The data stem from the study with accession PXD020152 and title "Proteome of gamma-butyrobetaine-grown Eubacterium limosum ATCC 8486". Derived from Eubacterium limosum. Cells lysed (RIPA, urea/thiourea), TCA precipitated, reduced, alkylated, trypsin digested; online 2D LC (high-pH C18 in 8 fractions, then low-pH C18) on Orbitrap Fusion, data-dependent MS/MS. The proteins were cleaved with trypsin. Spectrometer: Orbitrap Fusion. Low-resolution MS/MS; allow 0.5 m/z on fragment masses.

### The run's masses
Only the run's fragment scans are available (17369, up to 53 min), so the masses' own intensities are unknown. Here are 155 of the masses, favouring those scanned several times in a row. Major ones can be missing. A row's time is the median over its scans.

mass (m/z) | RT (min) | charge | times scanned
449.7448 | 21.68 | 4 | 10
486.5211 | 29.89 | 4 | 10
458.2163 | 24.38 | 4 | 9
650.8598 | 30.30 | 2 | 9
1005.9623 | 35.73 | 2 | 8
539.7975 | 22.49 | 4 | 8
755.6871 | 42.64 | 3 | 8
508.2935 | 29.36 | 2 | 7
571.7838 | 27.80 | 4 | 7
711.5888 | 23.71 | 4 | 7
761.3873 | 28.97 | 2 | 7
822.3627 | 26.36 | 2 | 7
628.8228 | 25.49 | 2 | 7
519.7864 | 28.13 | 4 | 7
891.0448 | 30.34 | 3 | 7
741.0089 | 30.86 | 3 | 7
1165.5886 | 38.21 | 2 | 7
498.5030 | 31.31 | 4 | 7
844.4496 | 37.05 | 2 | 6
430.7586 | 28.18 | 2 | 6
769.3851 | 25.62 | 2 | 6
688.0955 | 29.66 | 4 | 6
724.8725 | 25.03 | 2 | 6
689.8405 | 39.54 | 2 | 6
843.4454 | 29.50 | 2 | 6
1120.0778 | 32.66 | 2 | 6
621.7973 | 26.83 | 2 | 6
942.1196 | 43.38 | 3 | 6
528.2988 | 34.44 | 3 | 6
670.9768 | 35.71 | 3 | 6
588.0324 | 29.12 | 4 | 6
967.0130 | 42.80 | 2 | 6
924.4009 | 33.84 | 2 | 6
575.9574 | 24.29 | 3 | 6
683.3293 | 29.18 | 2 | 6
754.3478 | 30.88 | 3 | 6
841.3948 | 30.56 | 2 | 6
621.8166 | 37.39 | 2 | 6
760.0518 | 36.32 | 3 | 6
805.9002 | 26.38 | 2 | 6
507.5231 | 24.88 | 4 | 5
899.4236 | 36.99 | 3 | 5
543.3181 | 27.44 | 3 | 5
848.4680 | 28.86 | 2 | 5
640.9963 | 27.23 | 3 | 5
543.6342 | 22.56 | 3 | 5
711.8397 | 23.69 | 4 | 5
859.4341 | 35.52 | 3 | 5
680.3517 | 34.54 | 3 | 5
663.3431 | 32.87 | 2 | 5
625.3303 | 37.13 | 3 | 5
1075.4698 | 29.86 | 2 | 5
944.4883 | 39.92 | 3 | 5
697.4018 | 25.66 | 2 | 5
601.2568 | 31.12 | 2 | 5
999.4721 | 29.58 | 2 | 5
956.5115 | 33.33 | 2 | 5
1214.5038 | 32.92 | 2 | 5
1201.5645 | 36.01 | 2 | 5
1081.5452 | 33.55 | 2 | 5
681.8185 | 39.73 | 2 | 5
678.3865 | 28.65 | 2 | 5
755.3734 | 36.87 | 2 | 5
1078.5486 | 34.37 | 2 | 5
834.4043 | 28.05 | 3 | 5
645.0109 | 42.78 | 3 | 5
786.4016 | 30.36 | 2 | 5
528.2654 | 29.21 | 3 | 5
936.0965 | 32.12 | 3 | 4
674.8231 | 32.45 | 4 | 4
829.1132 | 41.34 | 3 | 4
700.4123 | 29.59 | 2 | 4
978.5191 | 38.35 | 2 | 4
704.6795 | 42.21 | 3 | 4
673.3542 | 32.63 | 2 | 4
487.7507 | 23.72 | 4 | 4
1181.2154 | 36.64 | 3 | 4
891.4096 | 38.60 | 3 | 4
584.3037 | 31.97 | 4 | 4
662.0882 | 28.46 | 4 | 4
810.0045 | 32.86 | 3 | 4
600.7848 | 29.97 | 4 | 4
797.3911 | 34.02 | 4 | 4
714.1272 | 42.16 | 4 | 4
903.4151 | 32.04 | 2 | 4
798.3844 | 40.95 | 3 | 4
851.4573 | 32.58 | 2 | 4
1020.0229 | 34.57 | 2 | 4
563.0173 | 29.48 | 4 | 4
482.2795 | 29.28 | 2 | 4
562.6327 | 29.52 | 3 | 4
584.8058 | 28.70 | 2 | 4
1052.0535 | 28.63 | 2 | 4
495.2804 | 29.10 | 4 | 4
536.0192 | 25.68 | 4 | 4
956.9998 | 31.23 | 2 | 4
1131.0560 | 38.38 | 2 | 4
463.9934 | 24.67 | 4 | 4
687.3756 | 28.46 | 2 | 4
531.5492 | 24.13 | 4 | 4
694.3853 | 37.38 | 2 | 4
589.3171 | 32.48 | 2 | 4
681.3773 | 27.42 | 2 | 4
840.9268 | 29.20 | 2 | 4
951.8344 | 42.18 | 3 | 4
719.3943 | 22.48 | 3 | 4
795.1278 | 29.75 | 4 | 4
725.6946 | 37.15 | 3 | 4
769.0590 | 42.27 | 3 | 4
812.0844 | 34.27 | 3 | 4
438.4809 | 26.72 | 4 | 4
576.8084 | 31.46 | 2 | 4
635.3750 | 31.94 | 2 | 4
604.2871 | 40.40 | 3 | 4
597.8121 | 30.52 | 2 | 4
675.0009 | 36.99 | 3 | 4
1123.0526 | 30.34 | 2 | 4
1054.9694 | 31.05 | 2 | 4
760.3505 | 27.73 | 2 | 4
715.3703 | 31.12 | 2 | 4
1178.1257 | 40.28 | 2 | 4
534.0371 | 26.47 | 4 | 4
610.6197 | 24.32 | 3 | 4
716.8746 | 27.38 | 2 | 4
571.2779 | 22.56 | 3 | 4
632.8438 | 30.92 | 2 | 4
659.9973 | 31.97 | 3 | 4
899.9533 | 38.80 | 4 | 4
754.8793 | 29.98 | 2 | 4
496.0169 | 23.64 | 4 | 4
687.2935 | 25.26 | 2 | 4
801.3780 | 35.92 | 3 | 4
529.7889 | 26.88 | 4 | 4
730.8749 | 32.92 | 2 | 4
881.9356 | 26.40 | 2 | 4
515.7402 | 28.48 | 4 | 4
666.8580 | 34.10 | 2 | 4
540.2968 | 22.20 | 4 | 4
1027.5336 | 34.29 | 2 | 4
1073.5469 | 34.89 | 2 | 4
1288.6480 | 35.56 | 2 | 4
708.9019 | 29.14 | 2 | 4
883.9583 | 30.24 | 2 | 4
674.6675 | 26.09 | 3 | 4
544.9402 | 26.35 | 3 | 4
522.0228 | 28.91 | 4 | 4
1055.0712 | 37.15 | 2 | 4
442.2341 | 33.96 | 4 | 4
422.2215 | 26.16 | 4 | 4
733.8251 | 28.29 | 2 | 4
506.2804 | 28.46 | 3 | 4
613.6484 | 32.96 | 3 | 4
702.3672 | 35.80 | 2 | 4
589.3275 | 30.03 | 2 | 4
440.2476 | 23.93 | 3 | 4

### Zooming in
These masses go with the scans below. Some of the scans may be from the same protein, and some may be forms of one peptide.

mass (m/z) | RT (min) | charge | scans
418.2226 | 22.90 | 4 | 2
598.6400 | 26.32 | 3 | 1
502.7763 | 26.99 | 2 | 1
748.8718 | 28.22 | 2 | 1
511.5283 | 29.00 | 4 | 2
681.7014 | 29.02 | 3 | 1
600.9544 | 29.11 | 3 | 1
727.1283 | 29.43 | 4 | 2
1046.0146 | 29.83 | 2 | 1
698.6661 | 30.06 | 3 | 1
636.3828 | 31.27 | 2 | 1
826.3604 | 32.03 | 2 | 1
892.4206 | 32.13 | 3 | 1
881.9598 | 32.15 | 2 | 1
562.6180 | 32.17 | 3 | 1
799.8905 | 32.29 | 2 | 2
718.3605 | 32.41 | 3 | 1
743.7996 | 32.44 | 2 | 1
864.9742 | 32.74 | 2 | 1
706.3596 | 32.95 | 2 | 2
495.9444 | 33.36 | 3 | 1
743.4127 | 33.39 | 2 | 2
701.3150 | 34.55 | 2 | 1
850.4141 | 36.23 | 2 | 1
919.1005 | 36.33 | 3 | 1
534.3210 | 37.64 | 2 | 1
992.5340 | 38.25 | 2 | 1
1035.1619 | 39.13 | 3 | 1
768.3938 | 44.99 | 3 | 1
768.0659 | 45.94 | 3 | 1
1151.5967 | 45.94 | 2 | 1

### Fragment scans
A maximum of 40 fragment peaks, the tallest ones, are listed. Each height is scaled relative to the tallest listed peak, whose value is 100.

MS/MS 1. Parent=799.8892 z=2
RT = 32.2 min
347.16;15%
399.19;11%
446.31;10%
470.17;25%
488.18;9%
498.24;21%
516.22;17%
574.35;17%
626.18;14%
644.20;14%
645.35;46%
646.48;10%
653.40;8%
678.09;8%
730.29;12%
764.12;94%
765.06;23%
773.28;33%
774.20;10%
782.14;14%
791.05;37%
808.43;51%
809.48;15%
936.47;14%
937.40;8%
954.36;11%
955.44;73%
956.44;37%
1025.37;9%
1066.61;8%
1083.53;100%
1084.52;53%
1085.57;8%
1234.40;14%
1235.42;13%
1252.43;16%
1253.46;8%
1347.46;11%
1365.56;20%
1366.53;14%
ID: EDDGVQFYAQVISK - secure
From: Microcompartment protein EutL (eutL, A0AAC9QXG6)
Fragment matches:
347.16  y3
399.19  b4-H2O
446.31  y4
488.18  a5
498.24  b5-H2O
516.22  b5
574.35  y5
626.18  b6-H2O
644.20  b6
645.35  y6
646.48  y6 M+1
678.09  y12 2+
773.28  b7-H2O
791.05  parent-H2O 2+
808.43  y7
809.48  y7 M+1
954.36  b8
955.44  y8
956.44  y8 M+1
1025.37  b9
1066.61  y9-NH3
1083.53  y9
1084.52  y9 M+1
1234.40  b11-H2O
1252.43  b11
1253.46  b11 M+1
1365.56  b12
1366.53  b12 M+1

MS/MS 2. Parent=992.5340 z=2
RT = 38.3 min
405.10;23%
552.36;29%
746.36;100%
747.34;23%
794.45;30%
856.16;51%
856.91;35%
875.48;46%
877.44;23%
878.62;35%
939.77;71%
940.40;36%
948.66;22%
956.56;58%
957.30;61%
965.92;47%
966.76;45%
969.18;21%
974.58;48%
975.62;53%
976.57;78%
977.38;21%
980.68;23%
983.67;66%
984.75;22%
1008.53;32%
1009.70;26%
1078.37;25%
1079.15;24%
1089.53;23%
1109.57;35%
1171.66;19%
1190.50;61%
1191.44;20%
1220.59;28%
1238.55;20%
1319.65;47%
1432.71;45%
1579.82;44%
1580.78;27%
ID: LDPLIIETLTENNLTER - secure
From: Nucleoid occlusion protein (B2M23_03140, A0AAC9QS87)
Fragment matches:
405.10  y3
552.36  b5
746.36  y6
747.34  y6 M+1
794.45  b7
875.48  y7
877.44  b8-H2O
878.62  y15 2+
976.57  y8
977.38  y8 M+1
980.68  a9
983.67  parent-H2O 2+
1008.53  b9
1009.70  b9 M+1
1089.53  y9
1109.57  b10
1190.50  y10
1191.44  y10 M+1
1220.59  b11-H2O
1238.55  b11
1319.65  y11
1432.71  y12
1579.82  b14
1580.78  b14 M+1

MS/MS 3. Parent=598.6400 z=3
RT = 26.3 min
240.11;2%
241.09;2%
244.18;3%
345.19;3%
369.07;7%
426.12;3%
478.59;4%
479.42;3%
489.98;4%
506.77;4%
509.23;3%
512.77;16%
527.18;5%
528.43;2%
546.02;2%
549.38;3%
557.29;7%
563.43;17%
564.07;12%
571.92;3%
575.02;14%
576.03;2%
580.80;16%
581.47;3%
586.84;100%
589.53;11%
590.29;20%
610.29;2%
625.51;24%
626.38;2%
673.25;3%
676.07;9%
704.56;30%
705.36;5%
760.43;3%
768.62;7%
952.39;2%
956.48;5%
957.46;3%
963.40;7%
ID: EEQGTTGIGEGIAIPHGK - probable
From: Fructose-specific PTS transporter subunit EIIC (B2M23_13045, A0AAC9W3Z9)
Fragment matches:
369.07  b3-H2O
426.12  b4-H2O
489.98  y10 2+
512.77  y16 3+
527.18  b5-H2O
575.02  y12 2+
586.84  b12 2+
625.51  y13 2+
676.07  y14 2+
704.56  y15 2+
768.62  y16 2+

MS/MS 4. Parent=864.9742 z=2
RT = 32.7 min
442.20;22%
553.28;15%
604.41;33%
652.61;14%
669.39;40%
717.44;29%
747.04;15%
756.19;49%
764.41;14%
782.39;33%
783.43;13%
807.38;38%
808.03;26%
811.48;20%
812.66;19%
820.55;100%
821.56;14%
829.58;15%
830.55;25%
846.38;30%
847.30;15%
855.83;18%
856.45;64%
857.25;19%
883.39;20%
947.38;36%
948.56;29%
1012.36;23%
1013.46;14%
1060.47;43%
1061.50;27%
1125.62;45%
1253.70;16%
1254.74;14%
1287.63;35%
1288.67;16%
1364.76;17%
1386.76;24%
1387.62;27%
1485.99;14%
ID: DKVVNILTELKEQEA - secure
From: NADH-quinone oxidoreductase subunit E (B2M23_10125, A0AAC9QUD2)
Fragment matches:
442.20  b4
604.41  y5
669.39  b6
717.44  y6
756.19  b13 2+
764.41  b7-H2O
782.39  b7
783.43  b7 M+1
807.38  y14 2+
820.55  b14 2+
846.38  y7
847.30  y7 M+1
855.83  parent-H2O 2+
883.39  b8
947.38  y8
1060.47  y9
1061.50  y9 M+1
1125.62  b10
1253.70  b11
1254.74  b11 M+1
1287.63  y11
1288.67  y11 M+1
1364.76  b12-H2O
1386.76  y12

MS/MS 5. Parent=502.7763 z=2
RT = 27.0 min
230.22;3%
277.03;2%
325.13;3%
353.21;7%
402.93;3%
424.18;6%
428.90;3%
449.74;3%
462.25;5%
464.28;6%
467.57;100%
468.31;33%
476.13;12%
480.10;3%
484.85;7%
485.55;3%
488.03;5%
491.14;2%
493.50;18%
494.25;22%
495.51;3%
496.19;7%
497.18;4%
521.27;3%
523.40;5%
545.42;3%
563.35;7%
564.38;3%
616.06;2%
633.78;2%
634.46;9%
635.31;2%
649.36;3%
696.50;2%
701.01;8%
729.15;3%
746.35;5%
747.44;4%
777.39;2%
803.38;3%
ID: EAGLAVMVSK - secure
From: Fructose-specific PTS transporter subunit EIIC (B2M23_13045, A0AAC9W3Z9)
Fragment matches:
230.22  a3
353.21  b4-H2O
424.18  b5-H2O
464.28  y4
493.50  parent-H2O 2+
523.40  b6-H2O
545.42  y5-H2O
563.35  y5
564.38  y5 M+1
634.46  y6
635.31  y6 M+1

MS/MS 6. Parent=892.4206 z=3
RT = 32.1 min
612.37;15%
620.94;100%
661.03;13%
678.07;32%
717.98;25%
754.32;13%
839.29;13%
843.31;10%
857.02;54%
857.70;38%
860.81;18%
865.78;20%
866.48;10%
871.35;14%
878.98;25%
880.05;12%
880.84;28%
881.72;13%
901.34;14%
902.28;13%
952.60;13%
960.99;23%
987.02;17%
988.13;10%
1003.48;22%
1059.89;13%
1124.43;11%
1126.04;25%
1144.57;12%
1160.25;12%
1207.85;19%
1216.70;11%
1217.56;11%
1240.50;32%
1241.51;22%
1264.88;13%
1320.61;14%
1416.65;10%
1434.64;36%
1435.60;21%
ID: ELLAENPDKYFNPNQFSNEYNK via the M+1 peak - secure
From: cysteine synthase (cysM, A0AAC9W502)
Fragment matches:
620.94  y10 2+
661.03  b11 2+
678.07  y11 2+
717.98  b12 2+
754.32  y6
901.34  y7
960.99  b16 2+
1059.89  y17 2+
1124.43  y18 2+
1126.04  b19 2+
1160.25  y19 2+
1207.85  b20 2+ or y20-H2O 2+
1216.70  y20 2+
1240.50  y10
1241.51  y10 M+1
1264.88  b21 2+ or y21-NH3 2+
1320.61  b11
1416.65  b12-H2O
1434.64  b12
1435.60  b12 M+1

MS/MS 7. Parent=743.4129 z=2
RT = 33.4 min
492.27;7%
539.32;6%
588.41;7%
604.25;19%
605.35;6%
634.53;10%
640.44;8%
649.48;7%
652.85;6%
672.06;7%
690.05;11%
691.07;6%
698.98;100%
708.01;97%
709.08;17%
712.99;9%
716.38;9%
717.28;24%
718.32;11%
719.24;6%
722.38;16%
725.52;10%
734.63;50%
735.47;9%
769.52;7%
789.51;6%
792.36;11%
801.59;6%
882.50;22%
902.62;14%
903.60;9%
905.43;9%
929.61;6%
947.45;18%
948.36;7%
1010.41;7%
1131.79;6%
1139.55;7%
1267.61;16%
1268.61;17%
Compared with scan 4, the neutral mass is about 243.12 Da lighter. The peaks in common include that scan's y5, y6 and y8. Shifted by that mass, divided by the ion's charge: scan 4's b7 to 539.32 (b5 here), b8 to 640.44 (b6 here), b10 to 882.50 (b8 here), b11 to 1010.41 (b9 here), b13 2+ to 634.53 (b11 2+ here).
ID: VVNILTELKEQEA - secure
From: NADH-quinone oxidoreductase subunit E (B2M23_10125, A0AAC9QUD2)
Fragment matches:
539.32  b5
604.25  y5
605.35  y5 M+1
634.53  b11 2+
640.44  b6
698.98  b12 2+
717.28  y6
718.32  y6 M+1
734.63  parent-H2O 2+
769.52  b7
882.50  b8
929.61  y8-H2O
947.45  y8
948.36  y8 M+1
1010.41  b9
1139.55  b10
1267.61  b11

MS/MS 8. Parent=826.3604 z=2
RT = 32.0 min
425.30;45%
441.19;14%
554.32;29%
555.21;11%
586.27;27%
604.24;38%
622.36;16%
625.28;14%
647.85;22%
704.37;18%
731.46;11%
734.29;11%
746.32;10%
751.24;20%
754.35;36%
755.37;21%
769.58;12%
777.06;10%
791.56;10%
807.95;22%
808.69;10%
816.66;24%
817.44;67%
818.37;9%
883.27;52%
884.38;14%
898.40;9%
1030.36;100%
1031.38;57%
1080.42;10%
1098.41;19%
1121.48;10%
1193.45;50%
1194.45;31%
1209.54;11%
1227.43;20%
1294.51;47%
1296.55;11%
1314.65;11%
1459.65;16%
ID: EDLTYFEEAESYR - secure
From: Nucleoid occlusion protein (B2M23_03140, A0AAC9QS87)
Fragment matches:
425.30  y3
441.19  b4-H2O
554.32  y4
555.21  y4 M+1
604.24  b5-H2O
622.36  b5
625.28  y5
647.85  y10 2+
704.37  y11 2+
751.24  b6-H2O
754.35  y6
755.37  y6 M+1
817.44  parent-H2O 2+
883.27  y7
884.38  y7 M+1
898.40  b7
1030.36  y8
1031.38  y8 M+1
1080.42  b9-H2O
1098.41  b9
1193.45  y9
1194.45  y9 M+1
1209.54  b10-H2O
1227.43  b10
1294.51  y10
1296.55  b11-H2O

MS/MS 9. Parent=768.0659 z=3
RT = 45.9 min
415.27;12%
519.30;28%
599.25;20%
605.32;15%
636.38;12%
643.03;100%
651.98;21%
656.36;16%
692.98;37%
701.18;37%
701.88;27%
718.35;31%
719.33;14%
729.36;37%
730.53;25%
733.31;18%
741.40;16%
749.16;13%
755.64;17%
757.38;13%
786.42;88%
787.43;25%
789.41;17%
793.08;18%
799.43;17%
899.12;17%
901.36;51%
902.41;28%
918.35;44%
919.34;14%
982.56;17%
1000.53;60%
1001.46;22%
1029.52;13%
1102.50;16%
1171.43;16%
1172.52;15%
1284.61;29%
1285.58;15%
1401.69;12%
ID: DFNEVIAEIASIVDGPISGEVK - secure
From: Probable transaldolase (tal, A0A6N3B3T4)
Fragment matches:
415.27  y4-NH3
519.30  y5
605.32  b5
636.38  y13 2+
643.03  b12-H2O 2+
651.98  b12 2+
692.98  y14 2+
701.18  b13 2+
718.35  b6
719.33  b6 M+1
729.36  y7
757.38  y15 2+
786.42  y8
789.41  b7
793.08  y16 2+
899.12  y18 2+
901.36  y9
902.41  y9 M+1
918.35  b8
919.34  b8 M+1
982.56  y10-H2O
1000.53  y10
1001.46  y10 M+1
1102.50  b10
1284.61  b12-H2O
1285.58  b12-H2O M+1
1401.69  b13

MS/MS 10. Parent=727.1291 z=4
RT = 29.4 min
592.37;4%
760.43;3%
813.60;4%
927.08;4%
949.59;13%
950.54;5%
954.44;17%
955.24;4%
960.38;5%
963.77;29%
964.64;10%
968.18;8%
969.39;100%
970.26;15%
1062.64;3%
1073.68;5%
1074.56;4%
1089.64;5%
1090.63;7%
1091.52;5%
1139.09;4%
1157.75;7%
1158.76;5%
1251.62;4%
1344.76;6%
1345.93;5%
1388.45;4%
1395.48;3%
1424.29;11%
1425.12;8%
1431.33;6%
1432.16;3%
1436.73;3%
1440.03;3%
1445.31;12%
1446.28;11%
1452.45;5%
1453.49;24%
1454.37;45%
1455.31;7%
ID: unknown

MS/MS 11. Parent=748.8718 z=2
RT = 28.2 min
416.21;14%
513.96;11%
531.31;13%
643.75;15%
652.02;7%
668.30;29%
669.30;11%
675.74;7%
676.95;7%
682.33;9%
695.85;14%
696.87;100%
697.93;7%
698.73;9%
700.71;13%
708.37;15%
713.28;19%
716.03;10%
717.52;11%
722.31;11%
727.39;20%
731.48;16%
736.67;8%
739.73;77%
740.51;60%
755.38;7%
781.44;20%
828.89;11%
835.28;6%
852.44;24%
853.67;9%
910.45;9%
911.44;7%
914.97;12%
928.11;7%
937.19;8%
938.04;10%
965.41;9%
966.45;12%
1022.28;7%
ID: ESEADLAIHDAIGR - probable
From: NAD-dependent protein deacetylase (cobB, A0AAC9QY94)
Fragment matches:
416.21  y4
531.31  y5
668.30  y6
669.30  y6 M+1
739.73  parent-H2O 2+
781.44  y7
852.44  y8
965.41  y9
966.45  b9

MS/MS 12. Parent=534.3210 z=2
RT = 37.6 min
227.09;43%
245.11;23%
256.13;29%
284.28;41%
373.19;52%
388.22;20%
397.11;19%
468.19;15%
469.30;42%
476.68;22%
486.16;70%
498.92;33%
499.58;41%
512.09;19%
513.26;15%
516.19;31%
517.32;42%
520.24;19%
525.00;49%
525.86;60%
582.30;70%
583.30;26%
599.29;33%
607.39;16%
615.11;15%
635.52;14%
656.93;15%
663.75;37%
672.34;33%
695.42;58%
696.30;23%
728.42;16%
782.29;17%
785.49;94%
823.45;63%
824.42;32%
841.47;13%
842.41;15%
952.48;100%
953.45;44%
ID: LILEIIQEP - secure
From: NusG domain II-containing protein (B2M23_18390, A0AAC9QXF9)
Fragment matches:
227.09  b2
245.11  y2
373.19  y3
468.19  y4-H2O
469.30  b4
486.16  y4
525.00  parent-H2O 2+
582.30  b5
583.30  b5 M+1
599.29  y5
695.42  b6
696.30  b6 M+1
728.42  y6
823.45  b7
824.42  b7 M+1
841.47  y7
952.48  b8
953.45  b8 M+1

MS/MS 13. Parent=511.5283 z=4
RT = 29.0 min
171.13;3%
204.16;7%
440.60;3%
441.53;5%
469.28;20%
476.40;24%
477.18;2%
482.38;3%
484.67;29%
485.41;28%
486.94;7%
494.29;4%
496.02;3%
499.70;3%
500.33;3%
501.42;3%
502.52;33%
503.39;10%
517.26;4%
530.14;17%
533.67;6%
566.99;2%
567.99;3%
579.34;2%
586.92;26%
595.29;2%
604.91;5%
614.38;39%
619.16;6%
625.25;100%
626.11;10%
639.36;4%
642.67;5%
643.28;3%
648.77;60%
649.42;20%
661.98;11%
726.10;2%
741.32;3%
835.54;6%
ID: VADGIHKPEELISHALEGK - secure
From: Fructose-specific PTS transporter subunit EIIC (B2M23_13045, A0AAC9W3Z9)
Fragment matches:
171.13  b2
204.16  y2
484.67  y9 2+ or y13 3+
500.33  y5-NH3
517.26  y5
530.14  y14 3+ or b10-H2O 2+
595.29  b11 2+
614.38  b17 3+
625.25  y17 3+
648.77  y18 3+
661.98  y12 2+
726.10  y13 2+
741.32  y7

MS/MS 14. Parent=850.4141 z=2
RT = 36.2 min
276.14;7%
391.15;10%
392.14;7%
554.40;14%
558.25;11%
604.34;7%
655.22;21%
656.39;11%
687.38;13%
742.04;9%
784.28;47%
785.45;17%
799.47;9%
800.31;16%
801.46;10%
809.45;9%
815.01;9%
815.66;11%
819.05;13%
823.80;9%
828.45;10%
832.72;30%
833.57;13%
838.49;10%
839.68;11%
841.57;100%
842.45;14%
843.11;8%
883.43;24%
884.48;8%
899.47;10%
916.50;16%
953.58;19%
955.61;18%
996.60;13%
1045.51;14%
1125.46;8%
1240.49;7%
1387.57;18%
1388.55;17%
ID: QAIFDELVETYDTR - secure
From: Helix-turn-helix domain containing protein (PTZ04_09240, A0ABT5UPU4)
Fragment matches:
276.14  y2
391.15  y3
554.40  y4 or y9-H2O 2+
558.25  b5-NH3
655.22  y5
656.39  y5 M+1
687.38  b6-NH3
742.04  y12-H2O 2+
784.28  y6
785.45  y6 M+1
799.47  b7-H2O
800.31  b7-NH3
801.46  b7-NH3 M+1
841.57  parent-H2O 2+
883.43  y7
884.48  y7 M+1
899.47  b8-NH3
916.50  b8
996.60  y8
1045.51  b9
1125.46  y9
1240.49  y10
1387.57  y11
1388.55  y11 M+1

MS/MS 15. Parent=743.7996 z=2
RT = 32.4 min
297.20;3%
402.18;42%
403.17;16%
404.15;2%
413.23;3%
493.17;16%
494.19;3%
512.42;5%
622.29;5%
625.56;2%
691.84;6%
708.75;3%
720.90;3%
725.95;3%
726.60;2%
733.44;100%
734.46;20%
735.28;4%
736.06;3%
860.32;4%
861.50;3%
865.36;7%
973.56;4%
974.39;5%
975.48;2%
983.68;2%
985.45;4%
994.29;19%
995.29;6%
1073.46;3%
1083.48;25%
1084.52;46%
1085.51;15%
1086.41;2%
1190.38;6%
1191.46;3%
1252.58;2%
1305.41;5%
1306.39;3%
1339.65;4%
ID: MVMDC(+57.02)VEEPVDY - probable
From: Microcompartment protein EutL (eutL, A0AAC9QXG6)
Fragment matches:
297.20  y2
493.17  y4
494.19  y4 M+1
622.29  y5
865.36  b7
994.29  b8
995.29  b8 M+1
1073.46  b9-H2O
1190.38  b10
1191.46  b10 M+1
1305.41  b11
1306.39  b11 M+1

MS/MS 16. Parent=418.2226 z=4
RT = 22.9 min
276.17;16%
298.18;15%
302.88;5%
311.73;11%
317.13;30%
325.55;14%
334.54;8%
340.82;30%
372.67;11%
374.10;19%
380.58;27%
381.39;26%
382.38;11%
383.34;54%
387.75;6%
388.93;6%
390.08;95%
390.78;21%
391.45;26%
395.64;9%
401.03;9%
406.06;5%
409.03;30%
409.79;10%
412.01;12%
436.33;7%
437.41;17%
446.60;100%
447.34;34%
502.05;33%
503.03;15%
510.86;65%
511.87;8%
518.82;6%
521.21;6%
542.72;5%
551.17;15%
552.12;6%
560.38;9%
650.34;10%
ID: SHNPDVQIVEAHPVK - secure
From: cysteine synthase (cysM, A0AAC9W502)
Fragment matches:
276.17  b5 2+ or y5 2+
390.08  y7 2+ or b7 2+
436.33  b4
446.60  b8 2+ or y8 2+
510.86  y9 2+
551.17  b5 or y5
560.38  b10 2+ or y10 2+
650.34  b6

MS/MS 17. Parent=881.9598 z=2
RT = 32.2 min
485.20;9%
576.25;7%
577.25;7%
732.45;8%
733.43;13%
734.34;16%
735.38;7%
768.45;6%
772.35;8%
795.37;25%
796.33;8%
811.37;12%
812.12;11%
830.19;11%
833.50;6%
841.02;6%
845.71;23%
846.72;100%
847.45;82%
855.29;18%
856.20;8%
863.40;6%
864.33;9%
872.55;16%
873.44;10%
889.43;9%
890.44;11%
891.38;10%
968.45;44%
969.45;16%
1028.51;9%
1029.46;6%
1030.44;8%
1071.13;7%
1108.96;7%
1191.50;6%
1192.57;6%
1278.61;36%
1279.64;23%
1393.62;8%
ID: AQGLDPNVPVYLGYTR - probable
From: DegV family protein (B2M23_10775, A0AAC9QU62)
Fragment matches:
485.20  b5
772.35  y6
795.37  b8
796.33  b8 M+1
846.72  y15 2+
968.45  y8
969.45  y8 M+1
1278.61  y11
1279.64  y11 M+1
1393.62  y12

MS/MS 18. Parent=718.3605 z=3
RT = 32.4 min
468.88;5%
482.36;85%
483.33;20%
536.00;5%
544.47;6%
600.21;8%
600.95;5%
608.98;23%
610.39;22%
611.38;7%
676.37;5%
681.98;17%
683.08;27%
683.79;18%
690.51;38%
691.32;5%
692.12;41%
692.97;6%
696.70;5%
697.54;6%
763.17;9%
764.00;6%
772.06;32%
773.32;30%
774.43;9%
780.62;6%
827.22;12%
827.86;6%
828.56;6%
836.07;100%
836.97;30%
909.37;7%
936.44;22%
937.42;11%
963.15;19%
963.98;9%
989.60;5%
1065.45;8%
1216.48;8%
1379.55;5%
ID: NLGFHLNQYEYYQPPLR via the M+1 peak - secure
From: N-acetyltransferase (B2M23_18050, A0AAC9W4M4)
Fragment matches:
468.88  y7 2+
482.36  y4
483.33  y4 M+1
544.47  b9 2+
608.98  b10 2+
610.39  y5
611.38  y5 M+1
690.51  b11 2+
763.17  b12-H2O 2+ or b12-NH3 2+
772.06  b12 2+
773.32  y6
774.43  y6 M+1
827.22  b13-H2O 2+ or b13-NH3 2+
836.07  b13 2+
936.44  y7
937.42  y7 M+1
963.15  y15 2+
989.60  b16 2+
1065.45  y8
1216.48  b10
1379.55  b11

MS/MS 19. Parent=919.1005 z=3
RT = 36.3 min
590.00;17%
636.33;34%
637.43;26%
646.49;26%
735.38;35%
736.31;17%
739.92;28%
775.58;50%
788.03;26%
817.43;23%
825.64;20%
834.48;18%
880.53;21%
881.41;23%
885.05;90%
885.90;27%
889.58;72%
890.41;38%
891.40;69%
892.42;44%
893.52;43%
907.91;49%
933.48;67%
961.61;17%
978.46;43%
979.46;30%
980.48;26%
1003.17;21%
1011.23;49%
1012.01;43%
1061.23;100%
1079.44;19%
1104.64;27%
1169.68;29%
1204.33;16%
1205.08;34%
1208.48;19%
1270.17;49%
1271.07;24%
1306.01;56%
ID: not identified

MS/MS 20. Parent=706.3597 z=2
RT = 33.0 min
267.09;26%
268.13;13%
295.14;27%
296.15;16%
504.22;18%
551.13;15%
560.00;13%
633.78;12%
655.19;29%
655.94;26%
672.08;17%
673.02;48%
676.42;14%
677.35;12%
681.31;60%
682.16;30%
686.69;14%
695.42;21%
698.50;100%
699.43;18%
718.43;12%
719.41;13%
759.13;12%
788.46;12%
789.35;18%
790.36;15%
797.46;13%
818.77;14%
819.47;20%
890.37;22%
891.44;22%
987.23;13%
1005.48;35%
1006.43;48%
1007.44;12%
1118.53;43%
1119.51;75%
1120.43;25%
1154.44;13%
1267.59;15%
ID: FFLDTANVEDIK - probable
From: Probable transaldolase (tal, A0A6N3B3T4)
Fragment matches:
267.09  a2
295.14  b2
504.22  y4
695.42  b6
788.46  y7
890.37  b8-H2O

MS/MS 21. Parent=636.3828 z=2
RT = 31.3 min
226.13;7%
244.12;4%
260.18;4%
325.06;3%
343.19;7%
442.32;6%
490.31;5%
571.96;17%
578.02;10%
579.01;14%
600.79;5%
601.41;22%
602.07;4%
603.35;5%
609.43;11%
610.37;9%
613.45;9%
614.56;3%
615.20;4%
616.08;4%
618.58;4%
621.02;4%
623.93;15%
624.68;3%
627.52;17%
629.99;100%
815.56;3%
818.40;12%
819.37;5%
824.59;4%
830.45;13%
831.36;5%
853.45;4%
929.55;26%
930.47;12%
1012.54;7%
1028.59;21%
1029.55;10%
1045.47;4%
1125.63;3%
Compared with scan 4, the neutral mass is about 457.18 Da lighter. Shared peaks include scan 4's b4 and b10. Shifted by that mass: that scan's y6 to 260.18 (y2 here), y8 to 490.31 (y4 here), y9 to 603.35 (y5 here), y11 to 830.45 (y7 here), y12 to 929.55 (y8 here).
ID: DKVVNILTELK - secure
From: NADH-quinone oxidoreductase subunit E (B2M23_10125, A0AAC9QUD2)
Fragment matches:
226.13  b2-H2O
244.12  b2
260.18  y2
325.06  b3-H2O
343.19  b3
442.32  b4
490.31  y4
579.01  y10 2+
603.35  y5
627.52  parent-H2O 2+
830.45  y7
831.36  y7 M+1
929.55  y8
930.47  y8 M+1
1012.54  b9
1028.59  y9
1029.55  y9 M+1
1125.63  b10

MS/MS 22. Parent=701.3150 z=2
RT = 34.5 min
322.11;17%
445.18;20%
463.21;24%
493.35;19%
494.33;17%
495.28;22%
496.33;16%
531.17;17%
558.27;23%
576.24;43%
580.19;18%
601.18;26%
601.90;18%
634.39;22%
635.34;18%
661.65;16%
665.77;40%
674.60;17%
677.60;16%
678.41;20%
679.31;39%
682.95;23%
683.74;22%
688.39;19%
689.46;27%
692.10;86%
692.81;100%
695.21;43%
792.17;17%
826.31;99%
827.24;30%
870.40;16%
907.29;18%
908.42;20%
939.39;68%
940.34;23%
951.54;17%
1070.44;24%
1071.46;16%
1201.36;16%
ID: LSMMLMDEEFR - secure
From: Fructose-specific PTS transporter subunit EIIC (B2M23_13045, A0AAC9W3Z9)
Fragment matches:
322.11  y2
445.18  b4-H2O
463.21  b4
558.27  b5-H2O
576.24  b5
580.19  y4
601.18  y9 2+
692.10  parent-H2O 2+
695.21  y5
826.31  y6
827.24  y6 M+1
939.39  y7
940.34  y7 M+1
1070.44  y8
1071.46  y8 M+1
1201.36  y9

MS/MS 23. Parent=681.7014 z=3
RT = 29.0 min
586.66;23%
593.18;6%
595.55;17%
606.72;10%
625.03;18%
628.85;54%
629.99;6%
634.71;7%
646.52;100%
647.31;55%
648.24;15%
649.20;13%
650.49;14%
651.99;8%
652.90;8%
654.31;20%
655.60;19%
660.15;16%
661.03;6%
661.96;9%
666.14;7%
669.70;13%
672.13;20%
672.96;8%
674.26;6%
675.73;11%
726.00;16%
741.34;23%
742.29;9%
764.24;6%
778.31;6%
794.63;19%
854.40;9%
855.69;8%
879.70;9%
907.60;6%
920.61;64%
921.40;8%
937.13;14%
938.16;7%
The same neutral mass as scan 13, in a different charge state and at about the same time. Shared peaks include scan 13's b11 2+, y7, y12 2+ and y13 2+.
ID: VADGIHKPEELISHALEGK - secure
From: Fructose-specific PTS transporter subunit EIIC (B2M23_13045, A0AAC9W3Z9)
Fragment matches:
593.18  b6
595.55  b11 2+
651.99  b12 2+
654.31  y6
661.96  y12 2+
726.00  y13 2+
741.34  y7
742.29  y7 M+1
794.63  y14 2+
854.40  y8
879.70  y16 2+
920.61  b17 2+
937.13  y17 2+

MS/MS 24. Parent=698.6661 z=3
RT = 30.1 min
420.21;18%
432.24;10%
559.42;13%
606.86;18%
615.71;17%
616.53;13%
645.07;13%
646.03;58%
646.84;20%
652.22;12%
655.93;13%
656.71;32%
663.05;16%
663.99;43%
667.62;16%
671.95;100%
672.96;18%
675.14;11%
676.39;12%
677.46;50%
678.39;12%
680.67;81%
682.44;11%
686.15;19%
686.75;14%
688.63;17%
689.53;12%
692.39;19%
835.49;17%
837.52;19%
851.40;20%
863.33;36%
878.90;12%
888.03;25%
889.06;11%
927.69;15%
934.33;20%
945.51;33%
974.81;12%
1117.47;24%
ID: LAHYTTTAEEIWEQTDGK via the M+1 peak - probable
From: cysteine synthase (cysM, A0AAC9W502)
Fragment matches:
420.21  y4
432.24  y7 2+
559.42  b10 2+
606.86  b11-H2O 2+
615.71  b11 2+
677.46  y6
678.39  y6 M+1
692.39  parent-H2O 3+
837.52  b14 2+
863.33  y7
878.90  b15-H2O 2+
888.03  b15 2+
945.51  b16 2+
1117.47  b10

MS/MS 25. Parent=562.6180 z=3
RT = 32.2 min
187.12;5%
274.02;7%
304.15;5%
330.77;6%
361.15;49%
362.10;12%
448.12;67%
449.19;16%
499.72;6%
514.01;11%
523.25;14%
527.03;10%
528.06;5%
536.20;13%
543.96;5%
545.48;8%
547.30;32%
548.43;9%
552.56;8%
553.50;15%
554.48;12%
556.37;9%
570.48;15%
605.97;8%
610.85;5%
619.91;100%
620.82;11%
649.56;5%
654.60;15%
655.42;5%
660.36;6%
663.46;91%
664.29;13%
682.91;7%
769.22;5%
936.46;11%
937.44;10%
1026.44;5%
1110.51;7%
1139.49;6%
ID: KISEEFYELVSGER - probable
From: Nucleoid occlusion protein (B2M23_03140, A0AAC9QS87)
Fragment matches:
274.02  y5 2+
304.15  y2
330.77  y6 2+
361.15  y3
362.10  y3 M+1
448.12  y4
514.01  b8 2+
547.30  y5
548.43  y5 M+1
570.48  b9 2+
605.97  y10-H2O 2+
610.85  b10-H2O 2+
619.91  b10 2+
654.60  b11-H2O 2+
660.36  y6
663.46  b11 2+
682.91  b12-H2O 2+
1026.44  b8
1139.49  b9

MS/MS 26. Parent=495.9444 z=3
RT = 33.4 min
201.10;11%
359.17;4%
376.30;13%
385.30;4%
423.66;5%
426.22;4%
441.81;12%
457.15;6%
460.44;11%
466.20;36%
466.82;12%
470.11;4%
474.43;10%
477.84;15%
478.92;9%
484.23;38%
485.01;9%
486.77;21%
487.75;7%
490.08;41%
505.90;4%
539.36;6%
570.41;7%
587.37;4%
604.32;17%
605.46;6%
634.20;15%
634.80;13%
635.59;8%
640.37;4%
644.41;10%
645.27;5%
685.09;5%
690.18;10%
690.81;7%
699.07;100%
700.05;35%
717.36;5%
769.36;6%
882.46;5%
Same neutral mass as scan 7, in a different charge state and at about the same time. Recurring here: that scan's b5, b6, b7, b8, b11 2+, b12 2+, y5 and y6.
ID: VVNILTELKEQEA - secure
From: NADH-quinone oxidoreductase subunit E (B2M23_10125, A0AAC9QUD2)
Fragment matches:
201.10  y2-H2O
359.17  y6 2+
376.30  b7-H2O 2+
385.30  b7 2+
423.66  y7 2+
426.22  b4
441.81  b8 2+
474.43  y8 2+
490.08  parent-H2O 3+
505.90  b9 2+
539.36  b5
570.41  b10 2+
604.32  y5
605.46  y5 M+1
634.20  b11 2+
640.37  b6
644.41  y11 2+
690.18  b12-H2O 2+
699.07  b12 2+
717.36  y6
769.36  b7
882.46  b8

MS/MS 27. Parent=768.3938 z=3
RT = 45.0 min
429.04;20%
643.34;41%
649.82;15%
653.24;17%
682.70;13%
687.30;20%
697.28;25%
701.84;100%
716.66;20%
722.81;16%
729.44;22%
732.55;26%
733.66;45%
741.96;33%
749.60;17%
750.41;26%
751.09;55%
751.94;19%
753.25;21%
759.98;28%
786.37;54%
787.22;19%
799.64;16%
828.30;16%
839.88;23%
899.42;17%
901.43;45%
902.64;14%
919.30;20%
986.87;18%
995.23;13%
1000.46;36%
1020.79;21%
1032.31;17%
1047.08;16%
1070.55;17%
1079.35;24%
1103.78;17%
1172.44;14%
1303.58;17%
Compared with scan 9, the neutral mass is about 0.98 Da heavier. The peaks in common include scan 9's y7, y8, y9, y10 and y18 2+.
ID: DFN(+0.98)EVIAEIASIVDGPISGEVK - favoured
From: Probable transaldolase (tal, A0A6N3B3T4), if the peptide is right
Fragment matches:
643.34  b12-H2O 2+
701.84  b13 2+
729.44  y7
750.41  b14-H2O 2+
786.37  y8
787.22  y8 M+1
899.42  y18 2+
901.43  y9
919.30  b8
1000.46  y10
1032.31  b9
1079.35  b21 2+
1303.58  b12

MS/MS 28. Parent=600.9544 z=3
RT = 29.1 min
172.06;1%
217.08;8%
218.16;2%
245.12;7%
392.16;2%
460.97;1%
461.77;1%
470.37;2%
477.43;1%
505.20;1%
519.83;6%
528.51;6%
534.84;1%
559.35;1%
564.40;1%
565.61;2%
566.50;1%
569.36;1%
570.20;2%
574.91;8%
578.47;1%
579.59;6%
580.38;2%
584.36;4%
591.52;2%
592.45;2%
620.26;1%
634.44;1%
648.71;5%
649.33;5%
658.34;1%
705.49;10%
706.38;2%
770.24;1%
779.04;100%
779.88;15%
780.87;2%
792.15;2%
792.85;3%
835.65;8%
ID: MIFLEVEHPNEEDAK - secure
From: N-acetyltransferase (B2M23_18050, A0AAC9W4M4)
Fragment matches:
217.08  a2
245.12  b2
392.16  b3
470.37  y8 2+
519.83  y13 3+
584.36  y10 2+
648.71  y11 2+
705.49  y12 2+ or y6
779.04  y13 2+
835.65  y14 2+

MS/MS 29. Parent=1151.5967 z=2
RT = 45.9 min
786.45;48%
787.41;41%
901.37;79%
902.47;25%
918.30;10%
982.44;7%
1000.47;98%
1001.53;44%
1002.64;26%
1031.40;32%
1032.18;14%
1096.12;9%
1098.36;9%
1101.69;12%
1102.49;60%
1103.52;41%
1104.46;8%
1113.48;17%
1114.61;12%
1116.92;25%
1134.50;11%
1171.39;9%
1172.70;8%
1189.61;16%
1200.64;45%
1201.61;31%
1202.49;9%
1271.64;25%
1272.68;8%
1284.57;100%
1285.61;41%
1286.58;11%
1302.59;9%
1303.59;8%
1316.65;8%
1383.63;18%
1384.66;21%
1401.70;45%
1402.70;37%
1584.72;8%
The same neutral mass as scan 9, at another charge and at about the same time. The peaks in common include scan 9's b8, b10, b13, y8, y9 and y10.
ID: DFNEVIAEIASIVDGPISGEVK - probable
From: Probable transaldolase (tal, A0A6N3B3T4)
Fragment matches:
786.45  y8
901.37  y9
902.47  y9 M+1
918.30  b8
982.44  y10-H2O
1000.47  y10
1001.53  y10 M+1
1031.40  b9
1102.49  b10
1103.52  b10 M+1
1113.48  y11
1114.61  y11 M+1
1189.61  b11
1200.64  y12
1201.61  y12 M+1
1271.64  y13
1272.68  y13 M+1
1284.57  b12-H2O
1285.61  b12-H2O M+1
1302.59  b12
1303.59  b12 M+1
1383.63  b13-H2O
1384.66  y14 or b13-NH3
1401.70  b13
1402.70  b13 M+1
1584.72  y16

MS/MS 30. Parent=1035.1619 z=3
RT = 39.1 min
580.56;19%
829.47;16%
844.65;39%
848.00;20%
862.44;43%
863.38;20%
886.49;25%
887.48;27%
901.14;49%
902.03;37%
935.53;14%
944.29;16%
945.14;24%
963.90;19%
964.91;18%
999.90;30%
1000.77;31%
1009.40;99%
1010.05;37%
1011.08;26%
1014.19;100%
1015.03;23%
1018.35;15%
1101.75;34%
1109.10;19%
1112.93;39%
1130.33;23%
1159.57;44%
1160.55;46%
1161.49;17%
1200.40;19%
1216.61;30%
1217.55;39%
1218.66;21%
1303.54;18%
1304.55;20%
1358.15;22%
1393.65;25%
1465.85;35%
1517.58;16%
ID: STYGGLGC(+57.02)AYGGEMIGIISGPSISDVESGLR - uncertain
From: Microcompartment protein EutL (eutL, A0AAC9QXG6), if the peptide is right
Fragment matches:
580.56  y11 2+
844.65  b17 2+
862.44  y8
863.38  y8 M+1
901.14  b18 2+
935.53  b19-H2O 2+
944.29  b19 2+
963.90  b20-H2O 2+
1009.40  y20 2+
1159.57  y11
1216.61  y12
1303.54  y13
1517.58  b15

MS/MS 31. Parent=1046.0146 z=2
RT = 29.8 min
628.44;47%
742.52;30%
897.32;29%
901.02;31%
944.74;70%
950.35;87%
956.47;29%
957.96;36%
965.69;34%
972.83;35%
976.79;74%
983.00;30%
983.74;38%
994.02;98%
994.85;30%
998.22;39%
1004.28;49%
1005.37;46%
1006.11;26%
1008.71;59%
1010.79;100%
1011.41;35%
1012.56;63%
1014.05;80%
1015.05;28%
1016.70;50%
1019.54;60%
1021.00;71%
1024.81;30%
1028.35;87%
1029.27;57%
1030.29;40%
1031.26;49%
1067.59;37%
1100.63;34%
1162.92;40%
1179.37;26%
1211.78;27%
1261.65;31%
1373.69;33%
ID: NANDM(+15.99)GVIC(+57.02)GVTTNPSLIAK - probable
From: Probable transaldolase (tal, A0A6N3B3T4)
Fragment matches:
628.44  y6
742.52  y7
1100.63  y11
1373.69  y13

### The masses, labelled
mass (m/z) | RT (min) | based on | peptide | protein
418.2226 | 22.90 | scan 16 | SHNPDVQIVEAHPVK | cysM
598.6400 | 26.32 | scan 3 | EEQGTTGIGEGIAIPHGK | Fructose-specific PTS transporter subunit EIIC (A0AAC9W3Z9)
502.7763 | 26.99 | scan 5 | EAGLAVMVSK | Fructose-specific PTS transporter subunit EIIC (A0AAC9W3Z9)
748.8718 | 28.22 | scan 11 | ESEADLAIHDAIGR | cobB
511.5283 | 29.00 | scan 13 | VADGIHKPEELISHALEGK | Fructose-specific PTS transporter subunit EIIC (A0AAC9W3Z9)
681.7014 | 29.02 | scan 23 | VADGIHKPEELISHALEGK | Fructose-specific PTS transporter subunit EIIC (A0AAC9W3Z9)
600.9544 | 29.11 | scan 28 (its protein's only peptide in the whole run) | MIFLEVEHPNEEDAK | N-acetyltransferase (A0AAC9W4M4) (rests on one peptide)
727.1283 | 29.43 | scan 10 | not assigned | -
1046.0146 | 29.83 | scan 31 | NANDM(+15.99)GVIC(+57.02)GVTTNPSLIAK | tal
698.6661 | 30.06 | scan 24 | LAHYTTTAEEIWEQTDGK via the M+1 peak | cysM
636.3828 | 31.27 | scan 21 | DKVVNILTELK | NADH-quinone oxidoreductase subunit E (A0AAC9QUD2)
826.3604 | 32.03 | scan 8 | EDLTYFEEAESYR | Nucleoid occlusion protein (A0AAC9QS87)
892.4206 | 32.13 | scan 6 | ELLAENPDKYFNPNQFSNEYNK via the M+1 peak | cysM
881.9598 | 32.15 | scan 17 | AQGLDPNVPVYLGYTR | DegV family protein (A0AAC9QU62)
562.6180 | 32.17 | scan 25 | KISEEFYELVSGER | Nucleoid occlusion protein (A0AAC9QS87)
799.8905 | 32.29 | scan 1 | EDDGVQFYAQVISK | eutL
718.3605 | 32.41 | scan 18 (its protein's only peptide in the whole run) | NLGFHLNQYEYYQPPLR via the M+1 peak | N-acetyltransferase (A0AAC9W4M4) (rests on one peptide)
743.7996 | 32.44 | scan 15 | MVMDC(+57.02)VEEPVDY | eutL
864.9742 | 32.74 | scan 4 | DKVVNILTELKEQEA | NADH-quinone oxidoreductase subunit E (A0AAC9QUD2)
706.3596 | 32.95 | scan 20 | FFLDTANVEDIK | tal
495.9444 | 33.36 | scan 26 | VVNILTELKEQEA | NADH-quinone oxidoreductase subunit E (A0AAC9QUD2)
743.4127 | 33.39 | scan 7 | VVNILTELKEQEA | NADH-quinone oxidoreductase subunit E (A0AAC9QUD2)
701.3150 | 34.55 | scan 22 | LSMMLMDEEFR | Fructose-specific PTS transporter subunit EIIC (A0AAC9W3Z9)
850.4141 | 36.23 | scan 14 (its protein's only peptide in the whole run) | QAIFDELVETYDTR | Helix-turn-helix domain containing protein (A0ABT5UPU4) (rests on one peptide)
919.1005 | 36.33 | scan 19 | not assigned | -
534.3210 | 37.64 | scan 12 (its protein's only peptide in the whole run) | LILEIIQEP | NusG domain II-containing protein (A0AAC9QXF9) (rests on one peptide)
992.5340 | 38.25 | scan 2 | LDPLIIETLTENNLTER | Nucleoid occlusion protein (A0AAC9QS87)
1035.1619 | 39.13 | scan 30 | STYGGLGC(+57.02)AYGGEMIGIISGPSISDVESGLR (uncertain) | eutL, if the peptide is right
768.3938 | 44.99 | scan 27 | DFN(+0.98)EVIAEIASIVDGPISGEVK (uncertain) | tal, if the peptide is right
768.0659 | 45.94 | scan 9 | DFNEVIAEIASIVDGPISGEVK | tal
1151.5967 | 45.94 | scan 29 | DFNEVIAEIASIVDGPISGEVK | tal

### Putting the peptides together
- Scans 1 and 15: 2 peptides of Microcompartment protein EutL (eutL, A0AAC9QXG6). These scans cover residues 114-127 and 203-214 of its 214 residues. Scan 30 may belong here too.
- Scans 2, 8 and 25: 3 peptides of Nucleoid occlusion protein (B2M23_03140, A0AAC9QS87). These scans cover residues 53-66, 103-115 and 148-164 of its 269 residues.
- Scans 3, 5, 13, 22 and 23: 4 peptides of Fructose-specific PTS transporter subunit EIIC (B2M23_13045, A0AAC9W3Z9). These scans cover residues 52-69, 75-84, 120-130 and 274-292 of its 670 residues.
- Scans 4, 7, 21 and 26: 3 peptides of NADH-quinone oxidoreductase subunit E (B2M23_10125, A0AAC9QUD2). These scans cover residues 158-172 of its 172 residues.
- Scans 6, 16 and 24: 3 peptides of cysteine synthase (cysM, A0AAC9W502). These scans cover residues 129-168 and 191-205 of its 297 residues.
- Scans 9, 20, 29 and 31: 3 peptides of Probable transaldolase (tal, A0A6N3B3T4). These scans cover residues 3-34 and 38-59 of its 218 residues. Scan 27 may belong here too.
- Scans 18 and 28: 2 peptides of N-acetyltransferase (B2M23_18050, A0AAC9W4M4). These scans cover residues 103-117 and 125-141 of its 181 residues.